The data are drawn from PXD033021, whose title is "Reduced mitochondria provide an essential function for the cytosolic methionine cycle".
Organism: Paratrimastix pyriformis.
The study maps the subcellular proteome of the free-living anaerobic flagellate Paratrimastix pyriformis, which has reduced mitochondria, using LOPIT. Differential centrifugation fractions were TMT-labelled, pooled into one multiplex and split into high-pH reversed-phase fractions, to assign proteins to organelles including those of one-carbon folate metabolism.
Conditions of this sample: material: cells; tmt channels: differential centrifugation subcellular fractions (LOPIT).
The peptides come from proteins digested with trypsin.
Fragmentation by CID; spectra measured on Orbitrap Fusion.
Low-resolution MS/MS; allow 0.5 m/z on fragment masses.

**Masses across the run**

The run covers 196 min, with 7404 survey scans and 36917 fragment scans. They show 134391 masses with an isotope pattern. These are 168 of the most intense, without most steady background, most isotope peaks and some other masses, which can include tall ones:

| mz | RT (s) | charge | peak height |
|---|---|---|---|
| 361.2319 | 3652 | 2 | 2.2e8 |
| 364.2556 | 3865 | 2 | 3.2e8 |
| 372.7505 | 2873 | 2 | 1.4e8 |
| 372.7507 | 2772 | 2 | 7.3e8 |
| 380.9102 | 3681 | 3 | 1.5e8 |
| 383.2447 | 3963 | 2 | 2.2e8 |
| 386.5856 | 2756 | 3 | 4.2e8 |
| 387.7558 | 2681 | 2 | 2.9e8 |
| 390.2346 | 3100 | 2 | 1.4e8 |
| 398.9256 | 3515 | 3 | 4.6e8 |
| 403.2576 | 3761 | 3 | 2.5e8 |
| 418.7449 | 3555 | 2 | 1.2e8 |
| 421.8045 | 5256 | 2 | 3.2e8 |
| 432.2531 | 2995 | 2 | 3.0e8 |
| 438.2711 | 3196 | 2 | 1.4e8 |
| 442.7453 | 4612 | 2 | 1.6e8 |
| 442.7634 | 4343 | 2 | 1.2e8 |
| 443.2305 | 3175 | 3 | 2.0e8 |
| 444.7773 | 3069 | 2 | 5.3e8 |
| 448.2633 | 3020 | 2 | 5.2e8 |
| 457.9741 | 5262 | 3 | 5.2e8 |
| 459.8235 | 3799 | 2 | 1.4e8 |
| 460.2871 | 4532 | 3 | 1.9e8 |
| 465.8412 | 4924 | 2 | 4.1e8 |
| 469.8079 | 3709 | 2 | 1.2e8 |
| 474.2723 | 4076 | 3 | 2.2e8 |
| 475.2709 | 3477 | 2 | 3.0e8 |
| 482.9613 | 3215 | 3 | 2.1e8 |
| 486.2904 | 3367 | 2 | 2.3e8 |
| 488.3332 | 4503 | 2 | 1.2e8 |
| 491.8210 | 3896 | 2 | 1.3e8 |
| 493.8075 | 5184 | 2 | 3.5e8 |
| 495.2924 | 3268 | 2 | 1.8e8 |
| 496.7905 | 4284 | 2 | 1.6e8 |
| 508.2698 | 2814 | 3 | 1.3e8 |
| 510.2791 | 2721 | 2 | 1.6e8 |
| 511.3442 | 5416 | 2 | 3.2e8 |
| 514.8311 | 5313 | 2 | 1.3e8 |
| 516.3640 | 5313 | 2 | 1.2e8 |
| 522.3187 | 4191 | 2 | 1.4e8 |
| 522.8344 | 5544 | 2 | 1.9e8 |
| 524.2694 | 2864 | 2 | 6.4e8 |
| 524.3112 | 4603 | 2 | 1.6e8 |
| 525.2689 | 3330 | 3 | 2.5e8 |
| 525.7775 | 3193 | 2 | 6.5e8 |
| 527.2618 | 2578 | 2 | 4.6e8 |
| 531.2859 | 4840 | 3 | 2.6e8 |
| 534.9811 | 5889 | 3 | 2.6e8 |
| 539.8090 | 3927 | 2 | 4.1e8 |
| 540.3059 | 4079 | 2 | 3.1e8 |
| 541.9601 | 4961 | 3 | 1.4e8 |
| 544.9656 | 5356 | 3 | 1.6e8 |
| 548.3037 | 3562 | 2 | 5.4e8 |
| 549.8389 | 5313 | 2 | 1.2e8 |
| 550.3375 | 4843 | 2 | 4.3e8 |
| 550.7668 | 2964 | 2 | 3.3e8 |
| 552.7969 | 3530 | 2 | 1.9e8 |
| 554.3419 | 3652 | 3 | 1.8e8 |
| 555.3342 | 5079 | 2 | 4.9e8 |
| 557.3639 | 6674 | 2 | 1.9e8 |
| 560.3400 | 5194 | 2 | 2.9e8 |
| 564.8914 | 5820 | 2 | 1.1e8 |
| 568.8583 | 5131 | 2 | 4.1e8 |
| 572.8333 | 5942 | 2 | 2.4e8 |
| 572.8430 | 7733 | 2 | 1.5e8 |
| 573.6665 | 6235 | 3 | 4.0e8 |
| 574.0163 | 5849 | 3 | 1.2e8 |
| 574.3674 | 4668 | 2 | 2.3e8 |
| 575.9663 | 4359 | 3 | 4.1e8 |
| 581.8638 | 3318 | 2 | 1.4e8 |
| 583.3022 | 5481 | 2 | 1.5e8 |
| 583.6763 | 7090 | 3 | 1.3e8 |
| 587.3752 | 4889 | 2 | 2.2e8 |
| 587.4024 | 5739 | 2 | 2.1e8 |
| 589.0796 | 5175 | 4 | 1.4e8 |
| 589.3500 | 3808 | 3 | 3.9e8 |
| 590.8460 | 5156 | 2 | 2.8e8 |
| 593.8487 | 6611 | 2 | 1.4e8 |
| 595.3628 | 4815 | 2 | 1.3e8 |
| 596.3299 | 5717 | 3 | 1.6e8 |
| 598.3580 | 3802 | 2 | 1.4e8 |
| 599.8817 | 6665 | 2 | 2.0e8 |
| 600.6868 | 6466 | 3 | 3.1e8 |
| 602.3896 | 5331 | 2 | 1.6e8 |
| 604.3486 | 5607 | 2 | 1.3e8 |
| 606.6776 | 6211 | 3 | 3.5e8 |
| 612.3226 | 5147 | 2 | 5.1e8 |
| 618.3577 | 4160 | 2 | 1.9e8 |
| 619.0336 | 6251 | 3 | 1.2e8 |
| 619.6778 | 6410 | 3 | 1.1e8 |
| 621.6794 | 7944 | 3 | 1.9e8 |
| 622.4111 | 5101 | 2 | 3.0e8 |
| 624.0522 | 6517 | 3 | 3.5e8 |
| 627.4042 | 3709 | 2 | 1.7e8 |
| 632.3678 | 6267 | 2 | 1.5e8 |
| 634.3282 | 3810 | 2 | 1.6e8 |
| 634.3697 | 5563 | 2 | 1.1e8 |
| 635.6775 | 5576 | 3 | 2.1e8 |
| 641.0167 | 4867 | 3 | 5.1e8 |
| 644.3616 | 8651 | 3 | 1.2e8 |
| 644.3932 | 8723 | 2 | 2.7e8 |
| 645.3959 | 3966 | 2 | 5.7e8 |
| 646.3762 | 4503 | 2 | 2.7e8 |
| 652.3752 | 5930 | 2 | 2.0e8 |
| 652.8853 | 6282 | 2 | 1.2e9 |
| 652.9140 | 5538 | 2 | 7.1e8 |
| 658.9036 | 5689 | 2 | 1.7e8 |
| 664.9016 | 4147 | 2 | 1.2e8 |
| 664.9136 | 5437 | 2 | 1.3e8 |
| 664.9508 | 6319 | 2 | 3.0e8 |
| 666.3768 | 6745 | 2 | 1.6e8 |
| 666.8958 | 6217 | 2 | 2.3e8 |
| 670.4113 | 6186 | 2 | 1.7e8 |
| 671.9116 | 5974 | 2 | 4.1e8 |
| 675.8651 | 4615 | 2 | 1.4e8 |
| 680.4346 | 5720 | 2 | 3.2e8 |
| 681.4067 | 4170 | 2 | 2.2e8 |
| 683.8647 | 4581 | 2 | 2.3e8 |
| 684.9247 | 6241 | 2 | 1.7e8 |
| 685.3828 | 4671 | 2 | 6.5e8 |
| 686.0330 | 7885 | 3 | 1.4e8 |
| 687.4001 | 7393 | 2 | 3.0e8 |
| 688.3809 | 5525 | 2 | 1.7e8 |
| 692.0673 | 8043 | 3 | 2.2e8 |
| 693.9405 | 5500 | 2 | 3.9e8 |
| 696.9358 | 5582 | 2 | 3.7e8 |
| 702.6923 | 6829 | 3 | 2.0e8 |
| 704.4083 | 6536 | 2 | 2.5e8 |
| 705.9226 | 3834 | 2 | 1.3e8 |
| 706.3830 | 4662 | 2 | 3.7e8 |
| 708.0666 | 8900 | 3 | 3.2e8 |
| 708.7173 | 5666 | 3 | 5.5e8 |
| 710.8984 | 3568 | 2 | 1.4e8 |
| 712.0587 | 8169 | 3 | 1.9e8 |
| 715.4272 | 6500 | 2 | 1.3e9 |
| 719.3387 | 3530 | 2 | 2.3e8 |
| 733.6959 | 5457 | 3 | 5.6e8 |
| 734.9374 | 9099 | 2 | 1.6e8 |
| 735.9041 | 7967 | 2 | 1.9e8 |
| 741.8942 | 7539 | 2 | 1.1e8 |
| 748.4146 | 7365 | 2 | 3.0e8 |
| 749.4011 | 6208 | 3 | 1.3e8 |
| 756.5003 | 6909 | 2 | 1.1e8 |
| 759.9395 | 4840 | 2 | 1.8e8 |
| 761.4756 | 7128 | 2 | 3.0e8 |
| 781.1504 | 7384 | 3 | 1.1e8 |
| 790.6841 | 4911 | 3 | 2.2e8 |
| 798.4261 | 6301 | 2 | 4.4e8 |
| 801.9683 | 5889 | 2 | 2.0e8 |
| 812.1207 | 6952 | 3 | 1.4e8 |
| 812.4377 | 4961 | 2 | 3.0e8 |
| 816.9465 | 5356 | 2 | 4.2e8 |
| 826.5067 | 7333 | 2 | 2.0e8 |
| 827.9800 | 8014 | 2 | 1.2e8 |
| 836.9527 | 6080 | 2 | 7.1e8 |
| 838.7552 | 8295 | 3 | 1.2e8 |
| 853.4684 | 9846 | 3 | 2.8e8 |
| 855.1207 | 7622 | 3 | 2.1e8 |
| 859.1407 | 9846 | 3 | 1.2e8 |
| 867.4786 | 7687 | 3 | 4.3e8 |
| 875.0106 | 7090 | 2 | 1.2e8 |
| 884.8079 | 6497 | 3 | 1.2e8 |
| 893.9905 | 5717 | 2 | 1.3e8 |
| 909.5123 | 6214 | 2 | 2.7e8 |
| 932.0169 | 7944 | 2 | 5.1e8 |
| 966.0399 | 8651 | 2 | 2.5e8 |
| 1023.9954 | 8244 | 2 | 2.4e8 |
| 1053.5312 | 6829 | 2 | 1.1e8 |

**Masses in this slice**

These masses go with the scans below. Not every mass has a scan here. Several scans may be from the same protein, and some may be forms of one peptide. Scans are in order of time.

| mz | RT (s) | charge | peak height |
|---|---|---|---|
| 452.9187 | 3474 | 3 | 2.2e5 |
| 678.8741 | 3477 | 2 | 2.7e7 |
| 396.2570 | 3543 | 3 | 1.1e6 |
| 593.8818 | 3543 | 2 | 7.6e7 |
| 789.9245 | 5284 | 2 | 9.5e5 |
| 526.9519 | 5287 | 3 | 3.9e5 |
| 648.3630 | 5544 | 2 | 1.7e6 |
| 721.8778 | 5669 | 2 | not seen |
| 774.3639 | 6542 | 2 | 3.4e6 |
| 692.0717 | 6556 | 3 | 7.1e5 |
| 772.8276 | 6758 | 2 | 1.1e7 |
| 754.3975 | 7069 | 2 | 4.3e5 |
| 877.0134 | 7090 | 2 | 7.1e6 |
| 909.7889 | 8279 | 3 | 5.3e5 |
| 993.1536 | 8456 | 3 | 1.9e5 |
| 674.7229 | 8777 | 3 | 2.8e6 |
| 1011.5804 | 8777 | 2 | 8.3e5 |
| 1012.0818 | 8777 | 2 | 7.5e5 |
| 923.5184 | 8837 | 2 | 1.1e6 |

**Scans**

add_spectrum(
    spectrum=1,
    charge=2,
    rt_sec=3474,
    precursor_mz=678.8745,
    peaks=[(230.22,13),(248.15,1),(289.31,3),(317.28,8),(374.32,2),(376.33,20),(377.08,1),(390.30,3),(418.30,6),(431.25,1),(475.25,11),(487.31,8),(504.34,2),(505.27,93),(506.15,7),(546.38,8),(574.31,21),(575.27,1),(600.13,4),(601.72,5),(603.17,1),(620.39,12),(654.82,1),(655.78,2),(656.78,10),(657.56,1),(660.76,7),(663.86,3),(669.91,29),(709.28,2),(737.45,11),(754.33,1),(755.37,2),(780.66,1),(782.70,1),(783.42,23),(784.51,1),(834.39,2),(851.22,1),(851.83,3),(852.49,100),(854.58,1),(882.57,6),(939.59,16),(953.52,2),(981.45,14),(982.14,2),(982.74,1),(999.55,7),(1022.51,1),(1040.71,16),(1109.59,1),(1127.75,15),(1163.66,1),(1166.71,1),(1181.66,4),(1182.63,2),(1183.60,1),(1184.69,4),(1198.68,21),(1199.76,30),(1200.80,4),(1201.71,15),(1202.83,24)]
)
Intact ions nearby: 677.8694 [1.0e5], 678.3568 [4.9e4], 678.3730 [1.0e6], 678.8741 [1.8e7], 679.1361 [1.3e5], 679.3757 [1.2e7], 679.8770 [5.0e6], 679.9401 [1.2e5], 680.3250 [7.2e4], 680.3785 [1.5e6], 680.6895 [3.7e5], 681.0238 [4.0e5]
Assignment: [TMT6plex]-STGVYDEK[TMT6plex] (confidence 0.99)
Ion assignments: 376.33 (y(1)); 505.27 (y(2)); 620.39 (y(3)); 783.42 (y(4)); 882.57 (y(5)); 939.59 (y(6)); 1040.71 (y(7)); 317.28 (b(1)); 418.30 (b(2)); 475.25 (b(3)); 574.31 (b(4)); 737.45 (b(5)); 852.49 (b(6)); 981.45 (b(7)); 487.31 (y(2)-18); 834.39 (b(6)-18); 289.31 (a(1)); 390.30 (a(2)); 546.38 (a(4)); 669.91 (precursor-18(2+)); 506.15 (y(2) M+1); 575.27 (b(4) M+1); 784.51 (y(4) M+1)

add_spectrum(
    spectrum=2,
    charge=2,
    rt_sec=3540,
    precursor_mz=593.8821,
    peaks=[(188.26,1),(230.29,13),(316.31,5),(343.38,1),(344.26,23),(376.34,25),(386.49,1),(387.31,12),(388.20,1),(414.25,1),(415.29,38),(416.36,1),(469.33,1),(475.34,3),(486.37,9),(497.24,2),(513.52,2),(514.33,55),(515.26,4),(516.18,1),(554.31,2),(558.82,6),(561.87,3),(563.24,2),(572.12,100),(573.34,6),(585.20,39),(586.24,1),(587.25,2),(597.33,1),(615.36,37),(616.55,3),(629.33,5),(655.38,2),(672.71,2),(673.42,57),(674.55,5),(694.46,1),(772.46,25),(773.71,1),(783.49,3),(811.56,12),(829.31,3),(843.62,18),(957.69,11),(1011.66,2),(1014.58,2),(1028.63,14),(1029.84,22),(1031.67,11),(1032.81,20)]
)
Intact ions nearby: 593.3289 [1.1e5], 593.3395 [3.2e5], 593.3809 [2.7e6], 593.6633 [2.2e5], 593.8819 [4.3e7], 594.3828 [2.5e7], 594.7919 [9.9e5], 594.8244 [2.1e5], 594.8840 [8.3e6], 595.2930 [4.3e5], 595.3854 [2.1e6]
Assignment: [TMT6plex]-NAVTPVK[TMT6plex] (confidence 0.99)
Ion assignments: 376.34 (y(1)); 475.34 (y(2)); 673.42 (y(4)); 772.46 (y(5)); 843.62 (y(6)); 344.26 (b(1)); 415.29 (b(2)); 514.33 (b(3)); 615.36 (b(4)); 811.56 (b(6)); 694.46 (b(5)-18); 316.31 (a(1)); 387.31 (a(2)); 486.37 (a(3)); 783.49 (a(6)); 585.20 (precursor-18(2+)); 416.36 (b(2) M+1); 515.26 (b(3) M+1); 616.55 (b(4) M+1); 674.55 (y(4) M+1)

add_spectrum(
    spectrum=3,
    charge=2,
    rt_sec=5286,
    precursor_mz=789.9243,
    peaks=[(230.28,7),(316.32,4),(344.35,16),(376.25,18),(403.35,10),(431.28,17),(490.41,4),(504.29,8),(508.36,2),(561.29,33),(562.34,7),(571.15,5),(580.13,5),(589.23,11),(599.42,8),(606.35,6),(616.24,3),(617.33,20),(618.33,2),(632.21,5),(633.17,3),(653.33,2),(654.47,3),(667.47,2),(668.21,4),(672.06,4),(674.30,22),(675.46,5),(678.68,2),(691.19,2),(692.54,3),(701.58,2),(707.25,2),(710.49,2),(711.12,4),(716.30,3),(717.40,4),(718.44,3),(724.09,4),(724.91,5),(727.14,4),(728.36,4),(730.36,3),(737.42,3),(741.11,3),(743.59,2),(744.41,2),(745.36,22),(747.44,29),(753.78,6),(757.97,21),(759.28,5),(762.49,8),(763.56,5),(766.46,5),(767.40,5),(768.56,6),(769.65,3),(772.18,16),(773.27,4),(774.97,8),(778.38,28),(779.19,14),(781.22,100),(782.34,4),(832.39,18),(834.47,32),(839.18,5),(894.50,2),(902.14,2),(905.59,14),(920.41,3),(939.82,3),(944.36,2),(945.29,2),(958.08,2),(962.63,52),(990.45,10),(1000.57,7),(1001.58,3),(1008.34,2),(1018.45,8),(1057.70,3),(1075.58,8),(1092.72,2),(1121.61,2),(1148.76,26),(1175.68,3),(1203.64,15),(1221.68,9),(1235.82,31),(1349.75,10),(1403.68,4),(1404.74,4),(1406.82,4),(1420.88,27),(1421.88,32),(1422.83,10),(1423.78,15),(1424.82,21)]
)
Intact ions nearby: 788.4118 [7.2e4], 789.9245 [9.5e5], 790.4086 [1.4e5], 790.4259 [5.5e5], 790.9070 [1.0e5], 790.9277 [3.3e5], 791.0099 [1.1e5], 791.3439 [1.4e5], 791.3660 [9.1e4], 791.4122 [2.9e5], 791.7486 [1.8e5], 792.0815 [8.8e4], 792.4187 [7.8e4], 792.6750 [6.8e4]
Assignment: [TMT6plex]-NSWGASWGQK[TMT6plex] (confidence 0.99)
Ion assignments: 376.25 (y(1)); 504.29 (y(2)); 561.29 (y(3)); 747.44 (y(4)); 834.47 (y(5)); 905.59 (y(6)); 962.63 (y(7)); 1148.76 (y(8)); 1235.82 (y(9)); 344.35 (b(1)); 431.28 (b(2)); 617.33 (b(3)); 674.30 (b(4)); 745.36 (b(5)); 832.39 (b(6)); 1018.45 (b(7)); 1075.58 (b(8)); 1203.64 (b(9)); 730.36 (y(4)-17); 599.42 (b(3)-18); 728.36 (b(5)-17); 1000.57 (b(7)-18); 316.32 (a(1)); 403.35 (a(2)); 589.23 (a(3)); 990.45 (a(7)); 781.22 (precursor-18(2+)); 562.34 (y(3) M+1); 675.46 (b(4) M+1)

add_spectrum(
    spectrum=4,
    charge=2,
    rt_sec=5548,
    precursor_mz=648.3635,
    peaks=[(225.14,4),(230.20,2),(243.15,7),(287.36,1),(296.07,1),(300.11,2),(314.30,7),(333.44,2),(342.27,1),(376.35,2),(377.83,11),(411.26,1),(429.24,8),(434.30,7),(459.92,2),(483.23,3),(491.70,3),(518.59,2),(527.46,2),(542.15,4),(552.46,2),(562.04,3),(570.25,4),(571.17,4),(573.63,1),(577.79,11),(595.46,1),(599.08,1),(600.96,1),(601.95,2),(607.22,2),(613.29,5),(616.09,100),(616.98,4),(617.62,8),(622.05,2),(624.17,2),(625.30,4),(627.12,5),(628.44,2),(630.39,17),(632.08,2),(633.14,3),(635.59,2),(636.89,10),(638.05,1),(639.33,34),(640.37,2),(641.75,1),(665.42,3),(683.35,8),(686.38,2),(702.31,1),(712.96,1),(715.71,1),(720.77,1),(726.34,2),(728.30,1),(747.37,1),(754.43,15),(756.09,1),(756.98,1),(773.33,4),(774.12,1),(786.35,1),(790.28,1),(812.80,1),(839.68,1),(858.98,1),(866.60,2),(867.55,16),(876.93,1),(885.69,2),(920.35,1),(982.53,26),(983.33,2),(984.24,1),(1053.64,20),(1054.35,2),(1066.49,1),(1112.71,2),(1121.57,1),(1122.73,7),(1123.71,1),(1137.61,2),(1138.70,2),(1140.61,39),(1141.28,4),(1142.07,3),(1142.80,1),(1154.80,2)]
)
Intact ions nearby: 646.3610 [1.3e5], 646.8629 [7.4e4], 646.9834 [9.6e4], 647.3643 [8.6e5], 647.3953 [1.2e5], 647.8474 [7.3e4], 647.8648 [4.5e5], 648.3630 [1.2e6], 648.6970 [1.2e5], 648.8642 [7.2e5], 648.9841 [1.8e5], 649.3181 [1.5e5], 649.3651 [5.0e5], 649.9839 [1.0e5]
Assignment: [TMT6plex]-GPVSIAIDASH (confidence 0.99)
Ion assignments: 243.15 (y(2)); 314.30 (y(3)); 429.24 (y(4)); 613.29 (y(6)); 726.34 (y(7)); 483.23 (b(3)); 570.25 (b(4)); 683.35 (b(5)); 754.43 (b(6)); 867.55 (b(7)); 982.53 (b(8)); 1053.64 (b(9)); 1140.61 (b(10)); 225.14 (y(2)-18); 552.46 (b(4)-18); 665.42 (b(5)-18); 1122.73 (b(10)-18); 639.33 (precursor-18(2+)); 1123.71 (b(10)-18 M+1)

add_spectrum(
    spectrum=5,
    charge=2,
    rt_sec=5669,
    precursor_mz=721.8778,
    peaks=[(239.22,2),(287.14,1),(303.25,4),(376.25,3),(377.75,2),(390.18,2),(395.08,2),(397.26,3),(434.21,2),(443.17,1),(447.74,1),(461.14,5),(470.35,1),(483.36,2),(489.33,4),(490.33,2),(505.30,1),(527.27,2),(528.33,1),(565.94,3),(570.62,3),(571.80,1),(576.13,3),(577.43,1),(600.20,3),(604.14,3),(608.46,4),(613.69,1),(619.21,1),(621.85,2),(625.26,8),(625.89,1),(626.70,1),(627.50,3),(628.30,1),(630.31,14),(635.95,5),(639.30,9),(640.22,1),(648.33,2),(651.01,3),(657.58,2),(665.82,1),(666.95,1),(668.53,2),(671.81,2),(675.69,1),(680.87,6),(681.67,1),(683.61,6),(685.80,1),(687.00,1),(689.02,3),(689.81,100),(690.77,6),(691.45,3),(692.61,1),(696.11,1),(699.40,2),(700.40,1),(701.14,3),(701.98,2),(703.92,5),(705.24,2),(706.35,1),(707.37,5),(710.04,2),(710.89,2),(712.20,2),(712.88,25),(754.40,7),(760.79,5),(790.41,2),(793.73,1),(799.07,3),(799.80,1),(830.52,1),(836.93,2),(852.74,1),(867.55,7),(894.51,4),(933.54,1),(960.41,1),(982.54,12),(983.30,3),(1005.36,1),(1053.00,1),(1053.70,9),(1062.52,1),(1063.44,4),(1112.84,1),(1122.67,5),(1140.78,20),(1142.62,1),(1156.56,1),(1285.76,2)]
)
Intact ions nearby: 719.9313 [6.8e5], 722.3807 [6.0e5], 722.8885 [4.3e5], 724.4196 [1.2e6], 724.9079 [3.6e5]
Compared with scan 4, the neutral mass is about 147.03 Da heavier. Recurring here: scan 4's b(4), b(5), b(6), b(7), b(8), b(9) and b(10). Moved by the same mass: that scan's y(2) to 390.18 (y(3) here), y(3) to 461.14 (y(4) here), y(4) to 576.13 (y(5) here).
Assignment: [TMT6plex]-GPVSIAIDASHM[Oxidation] (confidence 0.99)
Ion assignments: 303.25 (y(2)); 390.18 (y(3)); 461.14 (y(4)); 576.13 (y(5)); 570.62 (b(4)); 683.61 (b(5)); 754.40 (b(6)); 867.55 (b(7)); 982.54 (b(8)); 1053.70 (b(9)); 1140.78 (b(10)); 639.30 (b(11)(2+)); 1122.67 (b(10)-18); 712.88 (precursor-18(2+)); 571.80 (b(4) M+1)

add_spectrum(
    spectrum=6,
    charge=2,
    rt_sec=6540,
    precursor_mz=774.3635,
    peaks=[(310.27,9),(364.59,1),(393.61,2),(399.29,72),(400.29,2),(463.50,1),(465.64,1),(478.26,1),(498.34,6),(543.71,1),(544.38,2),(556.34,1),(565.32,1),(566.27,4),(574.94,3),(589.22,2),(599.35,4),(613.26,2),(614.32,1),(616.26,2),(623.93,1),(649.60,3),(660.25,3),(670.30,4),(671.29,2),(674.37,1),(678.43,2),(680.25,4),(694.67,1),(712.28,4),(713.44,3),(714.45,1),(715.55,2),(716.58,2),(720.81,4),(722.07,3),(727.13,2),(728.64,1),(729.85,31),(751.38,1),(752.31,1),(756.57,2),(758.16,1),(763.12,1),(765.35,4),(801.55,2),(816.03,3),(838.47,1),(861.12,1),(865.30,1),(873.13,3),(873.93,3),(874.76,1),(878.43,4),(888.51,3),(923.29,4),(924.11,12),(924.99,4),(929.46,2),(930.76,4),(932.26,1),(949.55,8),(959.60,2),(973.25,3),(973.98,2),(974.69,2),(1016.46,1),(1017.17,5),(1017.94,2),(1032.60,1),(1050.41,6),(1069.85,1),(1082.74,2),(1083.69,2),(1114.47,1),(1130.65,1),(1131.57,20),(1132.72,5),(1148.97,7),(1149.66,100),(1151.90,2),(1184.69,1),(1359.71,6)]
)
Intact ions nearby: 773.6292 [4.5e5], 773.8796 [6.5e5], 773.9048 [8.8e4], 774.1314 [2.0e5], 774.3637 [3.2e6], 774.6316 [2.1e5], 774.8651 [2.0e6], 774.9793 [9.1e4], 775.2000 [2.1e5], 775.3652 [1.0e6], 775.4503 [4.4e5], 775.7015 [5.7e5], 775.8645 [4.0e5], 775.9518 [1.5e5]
Assignment: NQC[Carbamidomethyl]GEASMATVPIVA (confidence 0.99)
Ion assignments: 399.29 (y(4)); 498.34 (y(5)); 599.35 (y(6)); 670.30 (y(7)); 888.51 (y(9)); 959.60 (y(10)); 660.25 (b(6)); 878.43 (b(8)); 949.55 (b(9)); 1050.41 (b(10)); 1149.66 (b(11)); 1359.71 (b(13)); 1131.57 (b(11)-18); 765.35 (precursor-18(2+)); 400.29 (y(4) M+1); 671.29 (y(7) M+1); 1132.72 (b(11)-18 M+1)

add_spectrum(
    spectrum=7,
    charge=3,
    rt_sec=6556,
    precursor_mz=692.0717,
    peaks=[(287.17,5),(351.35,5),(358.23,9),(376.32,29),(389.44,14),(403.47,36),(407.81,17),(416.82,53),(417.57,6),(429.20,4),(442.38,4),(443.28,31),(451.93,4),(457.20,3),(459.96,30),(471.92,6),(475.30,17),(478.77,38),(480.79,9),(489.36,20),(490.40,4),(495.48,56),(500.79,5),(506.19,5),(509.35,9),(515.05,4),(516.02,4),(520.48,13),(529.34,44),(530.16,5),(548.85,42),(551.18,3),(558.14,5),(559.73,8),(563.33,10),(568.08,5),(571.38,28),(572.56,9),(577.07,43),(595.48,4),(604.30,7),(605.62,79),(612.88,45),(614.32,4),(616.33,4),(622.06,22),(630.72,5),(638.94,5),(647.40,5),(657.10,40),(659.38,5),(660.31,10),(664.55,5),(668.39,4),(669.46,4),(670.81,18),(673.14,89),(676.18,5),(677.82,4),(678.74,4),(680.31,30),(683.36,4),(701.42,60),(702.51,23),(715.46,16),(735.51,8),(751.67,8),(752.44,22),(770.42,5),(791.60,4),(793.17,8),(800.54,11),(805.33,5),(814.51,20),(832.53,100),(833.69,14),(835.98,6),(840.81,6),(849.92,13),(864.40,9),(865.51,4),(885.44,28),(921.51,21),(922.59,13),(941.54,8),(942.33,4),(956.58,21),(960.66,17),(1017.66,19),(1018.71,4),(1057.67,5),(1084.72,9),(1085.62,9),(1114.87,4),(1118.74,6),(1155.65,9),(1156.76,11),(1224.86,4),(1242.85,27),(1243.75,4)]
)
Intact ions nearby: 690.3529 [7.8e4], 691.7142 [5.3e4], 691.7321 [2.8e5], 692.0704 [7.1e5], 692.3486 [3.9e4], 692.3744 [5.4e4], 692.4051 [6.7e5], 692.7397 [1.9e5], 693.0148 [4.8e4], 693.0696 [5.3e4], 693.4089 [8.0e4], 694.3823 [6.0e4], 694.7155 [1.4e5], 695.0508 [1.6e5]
Assignment: [TMT6plex]-TADVVVAATGQPLM[Oxidation]VK[TMT6plex] (confidence 0.99)
Ion assignments: 376.32 (y(1)); 475.30 (y(2)); 735.51 (y(4)); 832.53 (y(5)); 416.82 (y(5)(2+)); 960.66 (y(6)); 480.79 (y(6)(2+)); 1017.66 (y(7)); 509.35 (y(7)(2+)); 1118.74 (y(8)); 559.73 (y(8)(2+)); 595.48 (y(9)(2+)); 680.31 (y(11)(2+)); 616.33 (b(4)); 715.46 (b(5)); 814.51 (b(6)); 885.44 (b(7)); 956.58 (b(8)); 478.77 (b(8)(2+)); 1057.67 (b(9)); 529.34 (b(9)(2+)); 1242.85 (b(11)); 670.81 (b(12)(2+)); 800.54 (b(14)(2+)); 849.92 (b(15)(2+)); 520.48 (b(9)-18(2+)); 548.85 (b(10)-18(2+)); 612.88 (b(11)-18(2+)); 489.36 (a(3)); 358.23 (y(1)-18 or b(5)(2+)); 622.06 (b(11)(2+) or y(10)-18(2+)); 833.69 (y(5) M+1); 1018.71 (y(7) M+1); 1243.75 (b(11) M+1)

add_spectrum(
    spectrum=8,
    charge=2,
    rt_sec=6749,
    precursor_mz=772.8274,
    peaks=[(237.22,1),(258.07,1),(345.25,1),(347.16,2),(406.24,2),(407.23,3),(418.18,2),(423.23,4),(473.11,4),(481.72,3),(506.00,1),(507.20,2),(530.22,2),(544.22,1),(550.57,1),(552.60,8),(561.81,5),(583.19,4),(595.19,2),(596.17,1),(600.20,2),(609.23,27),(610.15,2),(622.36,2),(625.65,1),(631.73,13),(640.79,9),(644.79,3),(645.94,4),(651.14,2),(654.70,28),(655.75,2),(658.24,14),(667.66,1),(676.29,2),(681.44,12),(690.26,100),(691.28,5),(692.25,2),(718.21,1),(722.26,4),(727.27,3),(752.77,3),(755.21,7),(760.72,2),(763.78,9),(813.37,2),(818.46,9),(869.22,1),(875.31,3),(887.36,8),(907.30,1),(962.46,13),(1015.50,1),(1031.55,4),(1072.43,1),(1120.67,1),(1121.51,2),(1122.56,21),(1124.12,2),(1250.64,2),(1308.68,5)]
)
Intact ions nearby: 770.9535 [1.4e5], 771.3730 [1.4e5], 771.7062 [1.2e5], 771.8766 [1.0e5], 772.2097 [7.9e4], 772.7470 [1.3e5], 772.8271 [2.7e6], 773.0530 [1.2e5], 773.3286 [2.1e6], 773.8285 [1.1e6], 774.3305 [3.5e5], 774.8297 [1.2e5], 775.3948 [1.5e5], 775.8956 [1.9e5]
Assignment: [TMT6plex]-DQGQC[Carbamidomethyl]GSC[Carbamidomethyl]WAF (confidence 0.99)
Ion assignments: 423.23 (y(3)); 583.19 (y(4)); 727.27 (y(6)); 887.36 (y(7)); 473.11 (b(2)); 658.24 (b(4)); 818.46 (b(5)); 875.31 (b(6)); 962.46 (b(7)); 1122.56 (b(8)); 1308.68 (b(9)); 406.24 (y(3)-17); 763.78 (precursor-18(2+))

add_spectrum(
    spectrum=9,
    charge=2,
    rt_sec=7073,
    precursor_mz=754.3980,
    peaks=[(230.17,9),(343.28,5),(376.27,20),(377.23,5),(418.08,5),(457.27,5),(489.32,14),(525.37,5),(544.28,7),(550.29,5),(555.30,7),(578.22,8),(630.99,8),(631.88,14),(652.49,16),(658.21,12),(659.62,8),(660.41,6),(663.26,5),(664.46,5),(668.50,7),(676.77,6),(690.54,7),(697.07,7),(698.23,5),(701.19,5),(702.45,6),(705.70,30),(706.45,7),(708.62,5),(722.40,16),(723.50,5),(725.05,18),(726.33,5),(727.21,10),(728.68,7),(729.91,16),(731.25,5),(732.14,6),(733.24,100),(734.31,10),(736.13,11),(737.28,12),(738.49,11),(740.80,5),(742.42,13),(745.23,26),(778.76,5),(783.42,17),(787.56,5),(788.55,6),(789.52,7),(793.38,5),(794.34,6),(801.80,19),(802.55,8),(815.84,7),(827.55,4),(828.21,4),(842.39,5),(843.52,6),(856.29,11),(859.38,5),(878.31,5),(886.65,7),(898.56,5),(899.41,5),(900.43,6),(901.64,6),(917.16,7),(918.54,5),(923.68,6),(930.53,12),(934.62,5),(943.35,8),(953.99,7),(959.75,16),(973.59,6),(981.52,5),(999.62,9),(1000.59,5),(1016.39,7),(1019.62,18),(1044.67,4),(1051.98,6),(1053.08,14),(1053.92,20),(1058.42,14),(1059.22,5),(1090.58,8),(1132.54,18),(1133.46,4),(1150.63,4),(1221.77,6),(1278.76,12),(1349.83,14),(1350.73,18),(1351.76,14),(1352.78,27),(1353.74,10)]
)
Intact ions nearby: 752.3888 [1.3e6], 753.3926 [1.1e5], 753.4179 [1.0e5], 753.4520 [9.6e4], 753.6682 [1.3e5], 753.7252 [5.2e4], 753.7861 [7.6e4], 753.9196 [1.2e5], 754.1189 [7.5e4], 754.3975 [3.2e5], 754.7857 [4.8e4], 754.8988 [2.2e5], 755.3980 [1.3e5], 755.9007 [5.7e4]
Assignment: [TMT6plex]-GMC[Carbamidomethyl]FMYLK[TMT6plex] (confidence 0.99)
Ion assignments: 376.27 (y(1)); 489.32 (y(2)); 652.49 (y(3)); 783.42 (y(4)); 930.53 (y(5)); 1090.58 (y(6)); 578.22 (b(3)); 856.29 (b(5)); 1132.54 (b(7)); 550.29 (a(3)); 745.23 (precursor-18(2+)); 377.23 (y(1) M+1); 1133.46 (b(7) M+1)

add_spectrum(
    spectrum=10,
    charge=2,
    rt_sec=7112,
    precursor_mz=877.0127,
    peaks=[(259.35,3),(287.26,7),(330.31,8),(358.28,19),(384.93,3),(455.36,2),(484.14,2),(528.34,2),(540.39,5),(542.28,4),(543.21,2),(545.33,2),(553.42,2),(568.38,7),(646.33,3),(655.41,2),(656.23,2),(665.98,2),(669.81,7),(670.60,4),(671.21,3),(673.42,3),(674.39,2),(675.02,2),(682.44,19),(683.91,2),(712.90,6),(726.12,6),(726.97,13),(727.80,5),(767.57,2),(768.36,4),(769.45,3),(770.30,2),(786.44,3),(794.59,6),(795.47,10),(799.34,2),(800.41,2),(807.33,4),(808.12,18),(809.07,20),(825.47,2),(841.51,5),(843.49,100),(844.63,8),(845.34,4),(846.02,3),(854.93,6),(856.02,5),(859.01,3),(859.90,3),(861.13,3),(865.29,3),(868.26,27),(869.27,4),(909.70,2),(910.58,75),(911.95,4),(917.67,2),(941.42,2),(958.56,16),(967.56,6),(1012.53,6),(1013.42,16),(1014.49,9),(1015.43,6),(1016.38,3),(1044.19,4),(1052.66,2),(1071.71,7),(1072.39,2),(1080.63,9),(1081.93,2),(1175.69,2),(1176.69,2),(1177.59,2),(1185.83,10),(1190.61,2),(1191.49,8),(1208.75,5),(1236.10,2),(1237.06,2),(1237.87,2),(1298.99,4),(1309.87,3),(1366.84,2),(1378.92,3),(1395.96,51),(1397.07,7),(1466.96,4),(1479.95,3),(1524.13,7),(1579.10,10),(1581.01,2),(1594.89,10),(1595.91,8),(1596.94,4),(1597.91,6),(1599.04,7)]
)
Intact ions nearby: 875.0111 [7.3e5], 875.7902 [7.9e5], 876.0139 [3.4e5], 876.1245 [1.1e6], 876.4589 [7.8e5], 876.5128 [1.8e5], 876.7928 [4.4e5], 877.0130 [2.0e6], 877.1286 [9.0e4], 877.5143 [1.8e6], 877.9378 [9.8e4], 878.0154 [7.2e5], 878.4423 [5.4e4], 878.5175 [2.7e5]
Assignment: [TMT6plex]-GAPLNIDGLQTGLVR (confidence 0.99)
Ion assignments: 545.33 (y(5)); 673.42 (y(6)); 786.44 (y(7)); 843.49 (y(8)); 958.56 (y(9)); 1071.71 (y(10)); 1185.83 (y(11)); 1395.96 (y(13)); 1466.96 (y(14)); 287.26 (b(1)); 358.28 (b(2)); 455.36 (b(3)); 568.38 (b(4)); 682.44 (b(5)); 795.47 (b(6)); 910.58 (b(7)); 967.56 (b(8)); 1080.63 (b(9)); 1208.75 (b(10)); 1309.87 (b(11)); 1366.84 (b(12)); 1479.95 (b(13)); 1579.10 (b(14)); 528.34 (y(5)-17); 655.41 (y(6)-18); 825.47 (y(8)-18); 259.35 (a(1)); 330.31 (a(2)); 540.39 (a(4)); 767.57 (a(6)); 1052.66 (a(9)); 868.26 (precursor-18(2+)); 674.39 (y(6) M+1); 844.63 (y(8) M+1); 1397.07 (y(13) M+1)

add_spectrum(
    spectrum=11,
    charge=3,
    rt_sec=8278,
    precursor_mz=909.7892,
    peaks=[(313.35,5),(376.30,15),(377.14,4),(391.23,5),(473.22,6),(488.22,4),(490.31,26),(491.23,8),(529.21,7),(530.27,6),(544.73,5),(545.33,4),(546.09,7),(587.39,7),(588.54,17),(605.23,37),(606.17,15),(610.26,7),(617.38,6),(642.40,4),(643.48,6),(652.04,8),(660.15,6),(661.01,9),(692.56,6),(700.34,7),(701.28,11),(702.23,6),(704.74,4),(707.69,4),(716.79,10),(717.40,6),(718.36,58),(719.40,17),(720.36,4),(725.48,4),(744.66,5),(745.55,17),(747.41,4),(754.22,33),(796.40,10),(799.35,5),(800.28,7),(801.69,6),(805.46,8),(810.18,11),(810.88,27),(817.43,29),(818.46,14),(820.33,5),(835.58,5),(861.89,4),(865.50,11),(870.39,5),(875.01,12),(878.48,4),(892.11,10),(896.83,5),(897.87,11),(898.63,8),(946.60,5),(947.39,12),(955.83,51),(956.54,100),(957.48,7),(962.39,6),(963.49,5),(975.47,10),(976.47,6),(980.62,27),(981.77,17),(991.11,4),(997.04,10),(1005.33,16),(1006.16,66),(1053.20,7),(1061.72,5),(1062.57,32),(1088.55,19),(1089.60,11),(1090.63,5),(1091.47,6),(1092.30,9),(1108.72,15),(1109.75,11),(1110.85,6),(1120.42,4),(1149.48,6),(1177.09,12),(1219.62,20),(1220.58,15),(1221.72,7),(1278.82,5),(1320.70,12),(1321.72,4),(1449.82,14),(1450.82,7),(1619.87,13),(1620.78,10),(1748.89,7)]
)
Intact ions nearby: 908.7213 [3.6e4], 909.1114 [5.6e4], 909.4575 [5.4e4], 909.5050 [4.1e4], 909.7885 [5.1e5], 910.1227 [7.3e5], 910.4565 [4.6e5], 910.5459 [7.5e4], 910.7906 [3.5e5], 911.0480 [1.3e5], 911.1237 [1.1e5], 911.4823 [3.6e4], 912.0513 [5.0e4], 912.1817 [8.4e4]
Assignment: [TMT6plex]-GNEGC[Carbamidomethyl]NGGLMTEGIQYVIDNK[TMT6plex] (confidence 0.99)
Ion assignments: 376.30 (y(1)); 490.31 (y(2)); 605.23 (y(3)); 718.36 (y(4)); 817.43 (y(5)); 980.62 (y(6)); 1108.72 (y(7)); 1278.82 (y(9)); 991.11 (y(16)(2+)); 747.41 (b(5)); 975.47 (b(8)); 1088.55 (b(9)); 1219.62 (b(10)); 1320.70 (b(11)); 661.01 (b(11)(2+)); 1449.82 (b(12)); 725.48 (b(12)(2+)); 754.22 (b(13)(2+)); 1619.87 (b(14)); 955.83 (b(16)(2+)); 1005.33 (b(17)(2+)); 865.50 (b(15)-18(2+)); 377.14 (y(1) M+1); 491.23 (y(2) M+1); 606.17 (y(3) M+1); 719.40 (y(4) M+1); 818.46 (y(5) M+1); 976.47 (b(8) M+1); 981.77 (y(6) M+1); 1089.60 (b(9) M+1); 1109.75 (y(7) M+1); 1220.58 (b(10) M+1); 1321.72 (b(11) M+1); 1450.82 (b(12) M+1); 1620.78 (b(14) M+1)

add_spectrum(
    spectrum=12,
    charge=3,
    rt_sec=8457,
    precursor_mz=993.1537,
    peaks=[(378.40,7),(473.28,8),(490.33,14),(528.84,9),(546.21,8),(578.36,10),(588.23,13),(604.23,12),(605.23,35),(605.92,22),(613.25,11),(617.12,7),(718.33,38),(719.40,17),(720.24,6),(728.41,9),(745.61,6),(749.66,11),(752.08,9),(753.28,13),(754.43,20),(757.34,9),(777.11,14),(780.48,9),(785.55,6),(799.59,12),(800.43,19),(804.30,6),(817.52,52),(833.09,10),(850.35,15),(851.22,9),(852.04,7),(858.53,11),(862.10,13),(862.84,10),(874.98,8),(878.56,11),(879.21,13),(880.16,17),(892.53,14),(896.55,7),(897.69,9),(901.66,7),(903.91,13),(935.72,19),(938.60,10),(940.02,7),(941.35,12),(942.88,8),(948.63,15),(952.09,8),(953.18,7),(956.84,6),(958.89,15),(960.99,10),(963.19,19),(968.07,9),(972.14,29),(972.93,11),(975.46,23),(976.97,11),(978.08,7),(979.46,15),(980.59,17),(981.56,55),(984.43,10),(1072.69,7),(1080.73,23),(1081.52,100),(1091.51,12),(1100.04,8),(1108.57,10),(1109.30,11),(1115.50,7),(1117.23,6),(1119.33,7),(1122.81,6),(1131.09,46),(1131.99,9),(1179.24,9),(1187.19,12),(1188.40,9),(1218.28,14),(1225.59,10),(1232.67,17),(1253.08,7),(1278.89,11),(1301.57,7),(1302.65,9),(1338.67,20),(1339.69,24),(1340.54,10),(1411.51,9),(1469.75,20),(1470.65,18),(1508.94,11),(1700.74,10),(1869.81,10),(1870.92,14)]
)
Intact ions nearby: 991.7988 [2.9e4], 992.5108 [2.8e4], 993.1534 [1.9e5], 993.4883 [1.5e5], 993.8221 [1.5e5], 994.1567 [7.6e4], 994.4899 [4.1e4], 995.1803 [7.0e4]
Compared with scan 11, this peptide measures about 250.09 Da heavier. The peaks in common include scan 11's y(2), y(3), y(4), y(5), y(6), y(7) and y(9). Shifted by that mass, divided by the ion's charge: that scan's b(8) to 1225.59 (b(10) here), b(9) to 1338.67 (b(11) here), b(10) to 1469.75 (b(12) here), b(12)(2+) to 850.35 (b(14)(2+) here), b(13)(2+) to 879.21 (b(15)(2+) here).
Assignment: [TMT6plex]-SYGNEGC[Carbamidomethyl]NGGLMTEGIQYVIDNK[TMT6plex] (confidence 0.99)
Ion assignments: 490.33 (y(2)); 605.23 (y(3)); 718.33 (y(4)); 817.52 (y(5)); 980.59 (y(6)); 1108.57 (y(7)); 1278.89 (y(9)); 1508.94 (y(11)); 780.48 (b(5)); 1225.59 (b(10)); 1338.67 (b(11)); 1469.75 (b(12)); 850.35 (b(14)(2+)); 879.21 (b(15)(2+)); 1869.81 (b(16)); 935.72 (b(16)(2+)); 1187.19 (b(20)(2+)); 1301.57 (b(22)(2+)); 473.28 (y(2)-17); 799.59 (y(5)-18); 800.43 (y(5)-17); 896.55 (y(14)-18(2+)); 979.46 (b(7)-18); 777.11 (b(13)-18(2+)); 719.40 (y(4) M+1); 1470.65 (b(12) M+1)

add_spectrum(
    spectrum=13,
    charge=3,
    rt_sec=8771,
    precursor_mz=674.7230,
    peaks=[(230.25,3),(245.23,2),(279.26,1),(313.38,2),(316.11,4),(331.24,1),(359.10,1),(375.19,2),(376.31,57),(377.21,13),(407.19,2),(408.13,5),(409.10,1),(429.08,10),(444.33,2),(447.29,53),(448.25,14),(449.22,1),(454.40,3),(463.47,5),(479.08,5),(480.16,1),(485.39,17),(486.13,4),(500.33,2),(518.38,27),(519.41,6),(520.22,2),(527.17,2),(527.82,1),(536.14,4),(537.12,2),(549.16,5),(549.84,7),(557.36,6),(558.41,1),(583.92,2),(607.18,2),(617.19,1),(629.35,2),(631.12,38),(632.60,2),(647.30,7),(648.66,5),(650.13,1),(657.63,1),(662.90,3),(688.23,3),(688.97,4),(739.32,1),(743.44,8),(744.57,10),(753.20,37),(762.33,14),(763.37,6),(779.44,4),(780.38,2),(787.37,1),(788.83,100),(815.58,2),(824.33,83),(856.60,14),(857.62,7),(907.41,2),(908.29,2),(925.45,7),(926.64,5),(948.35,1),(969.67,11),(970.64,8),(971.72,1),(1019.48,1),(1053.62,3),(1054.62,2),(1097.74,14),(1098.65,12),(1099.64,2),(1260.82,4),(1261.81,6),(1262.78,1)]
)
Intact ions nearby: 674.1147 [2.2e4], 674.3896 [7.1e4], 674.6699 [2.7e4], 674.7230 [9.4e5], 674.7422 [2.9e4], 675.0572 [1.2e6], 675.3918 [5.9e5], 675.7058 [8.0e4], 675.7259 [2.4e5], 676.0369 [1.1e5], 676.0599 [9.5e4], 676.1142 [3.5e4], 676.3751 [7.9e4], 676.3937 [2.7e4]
Assignment: [TMT6plex]-TLIGELLQYDEAAK[TMT6plex] (confidence 0.99)
Ion assignments: 376.31 (y(1)); 447.29 (y(2)); 518.38 (y(3)); 647.30 (y(4)); 762.33 (y(5)); 925.45 (y(6)); 463.47 (y(6)(2+)); 1053.62 (y(7)); 527.17 (y(7)(2+)); 557.36 (b(3)); 743.44 (b(5)); 856.60 (b(6)); 969.67 (b(7)); 485.39 (b(7)(2+)); 1097.74 (b(8)); 1260.82 (b(9)); 631.12 (b(9)(2+)); 753.20 (b(11)(2+)); 788.83 (b(12)(2+)); 824.33 (b(13)(2+)); 500.33 (y(3)-18); 779.44 (b(12)-18(2+)); 429.08 (b(6)(2+) or y(2)-18); 377.21 (y(1) M+1); 448.25 (y(2) M+1); 519.41 (y(3) M+1); 558.41 (b(3) M+1); 763.37 (y(5) M+1); 857.62 (b(6) M+1); 926.64 (y(6) M+1); 970.64 (b(7) M+1); 1054.62 (y(7) M+1)

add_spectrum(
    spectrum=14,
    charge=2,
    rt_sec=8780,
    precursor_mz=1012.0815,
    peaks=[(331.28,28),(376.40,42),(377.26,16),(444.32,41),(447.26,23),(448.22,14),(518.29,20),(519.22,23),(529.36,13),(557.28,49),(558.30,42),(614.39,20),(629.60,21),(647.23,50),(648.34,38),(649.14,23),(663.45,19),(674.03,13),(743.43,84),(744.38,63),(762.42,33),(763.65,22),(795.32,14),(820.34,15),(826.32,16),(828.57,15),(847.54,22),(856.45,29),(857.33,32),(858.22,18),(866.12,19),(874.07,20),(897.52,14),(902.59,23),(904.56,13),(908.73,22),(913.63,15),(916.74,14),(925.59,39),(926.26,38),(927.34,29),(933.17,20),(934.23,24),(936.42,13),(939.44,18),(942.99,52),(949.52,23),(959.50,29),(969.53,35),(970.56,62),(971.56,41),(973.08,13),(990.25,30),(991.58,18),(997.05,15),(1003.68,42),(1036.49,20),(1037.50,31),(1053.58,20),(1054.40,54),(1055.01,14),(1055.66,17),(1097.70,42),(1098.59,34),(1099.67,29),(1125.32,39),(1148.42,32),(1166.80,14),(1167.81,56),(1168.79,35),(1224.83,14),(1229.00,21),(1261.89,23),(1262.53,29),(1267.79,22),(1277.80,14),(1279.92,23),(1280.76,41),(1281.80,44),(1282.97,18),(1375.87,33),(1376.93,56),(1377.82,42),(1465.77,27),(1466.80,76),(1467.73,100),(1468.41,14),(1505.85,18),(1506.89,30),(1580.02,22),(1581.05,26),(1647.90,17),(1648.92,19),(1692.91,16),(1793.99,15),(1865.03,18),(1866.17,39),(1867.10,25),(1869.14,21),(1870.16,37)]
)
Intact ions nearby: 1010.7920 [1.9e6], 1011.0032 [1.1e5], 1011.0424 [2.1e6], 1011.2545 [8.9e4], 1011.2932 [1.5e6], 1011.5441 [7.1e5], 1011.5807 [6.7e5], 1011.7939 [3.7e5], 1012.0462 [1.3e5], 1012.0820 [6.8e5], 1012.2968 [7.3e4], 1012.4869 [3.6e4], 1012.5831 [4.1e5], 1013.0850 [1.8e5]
Relative to scan 13, this peptide measures about 1.00 Da heavier. Shared peaks include that scan's b(6), b(7), y(1), y(2), y(3), y(4), y(5) and y(6).
Assignment: [TMT6plex]-TLIGELLQ[Deamidated]YDEAAK[TMT6plex] (confidence 0.55); or [TMT6plex]-TLIGELLQYDEAAK[TMT6plex] selected as M+1 (confidence 0.35)
Ion assignments under the best match: 376.40 (y(1)); 447.26 (y(2)); 518.29 (y(3)); 647.23 (y(4)); 762.42 (y(5)); 925.59 (y(6)); 1054.40 (y(7)); 1167.81 (y(8)); 1280.76 (y(9)); 1466.80 (y(11)); 1580.02 (y(12)); 1692.91 (y(13)); 331.28 (b(1)); 444.32 (b(2)); 557.28 (b(3)); 614.39 (b(4)); 743.43 (b(5)); 856.45 (b(6)); 969.53 (b(7)); 1261.89 (b(9)); 1376.93 (b(10)); 1505.85 (b(11)); 1647.90 (b(13)); 1036.49 (y(7)-18); 529.36 (a(3)); 828.57 (a(6)); 1168.79 (y(8) M+1); 1377.82 (b(10) M+1); 1581.05 (y(12) M+1); 1648.92 (b(13) M+1)

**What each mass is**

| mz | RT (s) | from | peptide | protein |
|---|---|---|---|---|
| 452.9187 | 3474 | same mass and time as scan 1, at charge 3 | [TMT6plex]-STGVYDEK[TMT6plex] | Cysteine proteinase 3 (A0ABQ8UKC4) |
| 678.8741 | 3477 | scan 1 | [TMT6plex]-STGVYDEK[TMT6plex] | Cysteine proteinase 3 (A0ABQ8UKC4) |
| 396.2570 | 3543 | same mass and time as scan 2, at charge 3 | [TMT6plex]-NAVTPVK[TMT6plex] | Cysteine proteinase 3 (A0ABQ8UKC4) |
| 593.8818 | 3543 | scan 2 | [TMT6plex]-NAVTPVK[TMT6plex] | Cysteine proteinase 3 (A0ABQ8UKC4) |
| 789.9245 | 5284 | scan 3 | [TMT6plex]-NSWGASWGQK[TMT6plex] | Cysteine proteinase 3 (A0ABQ8UKC4) |
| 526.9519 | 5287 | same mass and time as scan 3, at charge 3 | [TMT6plex]-NSWGASWGQK[TMT6plex] | Cysteine proteinase 3 (A0ABQ8UKC4) |
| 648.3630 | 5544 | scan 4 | [TMT6plex]-GPVSIAIDASH | Cysteine proteinase 3 (A0ABQ8UKC4) |
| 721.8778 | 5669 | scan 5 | [TMT6plex]-GPVSIAIDASHM[Oxidation] | Cysteine proteinase 3 (A0ABQ8UKC4) |
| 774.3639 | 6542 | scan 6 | NQC[Carbamidomethyl]GEASMATVPIVA | Cysteine proteinase 3 (A0ABQ8UKC4) |
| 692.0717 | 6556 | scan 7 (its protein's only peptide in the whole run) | [TMT6plex]-TADVVVAATGQPLM[Oxidation]VK[TMT6plex] | Bifunctional protein FolD 2 (A0ABQ8USU7) (rests on one peptide) |
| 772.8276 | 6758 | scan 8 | [TMT6plex]-DQGQC[Carbamidomethyl]GSC[Carbamidomethyl]WAF | Cysteine proteinase 3 (A0ABQ8UKC4) |
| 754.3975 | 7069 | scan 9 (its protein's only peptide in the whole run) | [TMT6plex]-GMC[Carbamidomethyl]FMYLK[TMT6plex] | Bardet-Biedl syndrome 4 protein (A0ABQ8UJ84) (rests on one peptide) |
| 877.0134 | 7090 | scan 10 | [TMT6plex]-GAPLNIDGLQTGLVR | alkaline phosphatase (A0ABQ8UGM5) |
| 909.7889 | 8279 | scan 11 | [TMT6plex]-GNEGC[Carbamidomethyl]NGGLMTEGIQYVIDNK[TMT6plex] | Cysteine proteinase 3 (A0ABQ8UKC4) |
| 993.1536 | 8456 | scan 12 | [TMT6plex]-SYGNEGC[Carbamidomethyl]NGGLMTEGIQYVIDNK[TMT6plex] | Cysteine proteinase 3 (A0ABQ8UKC4) |
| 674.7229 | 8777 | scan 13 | [TMT6plex]-TLIGELLQYDEAAK[TMT6plex] | alkaline phosphatase (A0ABQ8UGM5) |
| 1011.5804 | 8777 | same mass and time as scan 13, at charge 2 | [TMT6plex]-TLIGELLQYDEAAK[TMT6plex] | alkaline phosphatase (A0ABQ8UGM5) |
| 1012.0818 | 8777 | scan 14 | [TMT6plex]-TLIGELLQ[Deamidated]YDEAAK[TMT6plex] (uncertain) | alkaline phosphatase (A0ABQ8UGM5) |
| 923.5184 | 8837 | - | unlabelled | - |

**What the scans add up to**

- Scans 1, 2, 3, 4, 5, 6, 8, 11 and 12: 9 peptides of Cysteine proteinase 3 (PAPYR_4422, A0ABQ8UKC4). These scans cover residues 117-134, 165-187, 237-248, 254-261, 292-301 and 312-326 of its 326 residues.
- Scans 10, 13 and 14: 2 peptides of alkaline phosphatase (PAPYR_6924, A0ABQ8UGM5). These scans cover residues 74-88 and 310-323 of its 635 residues.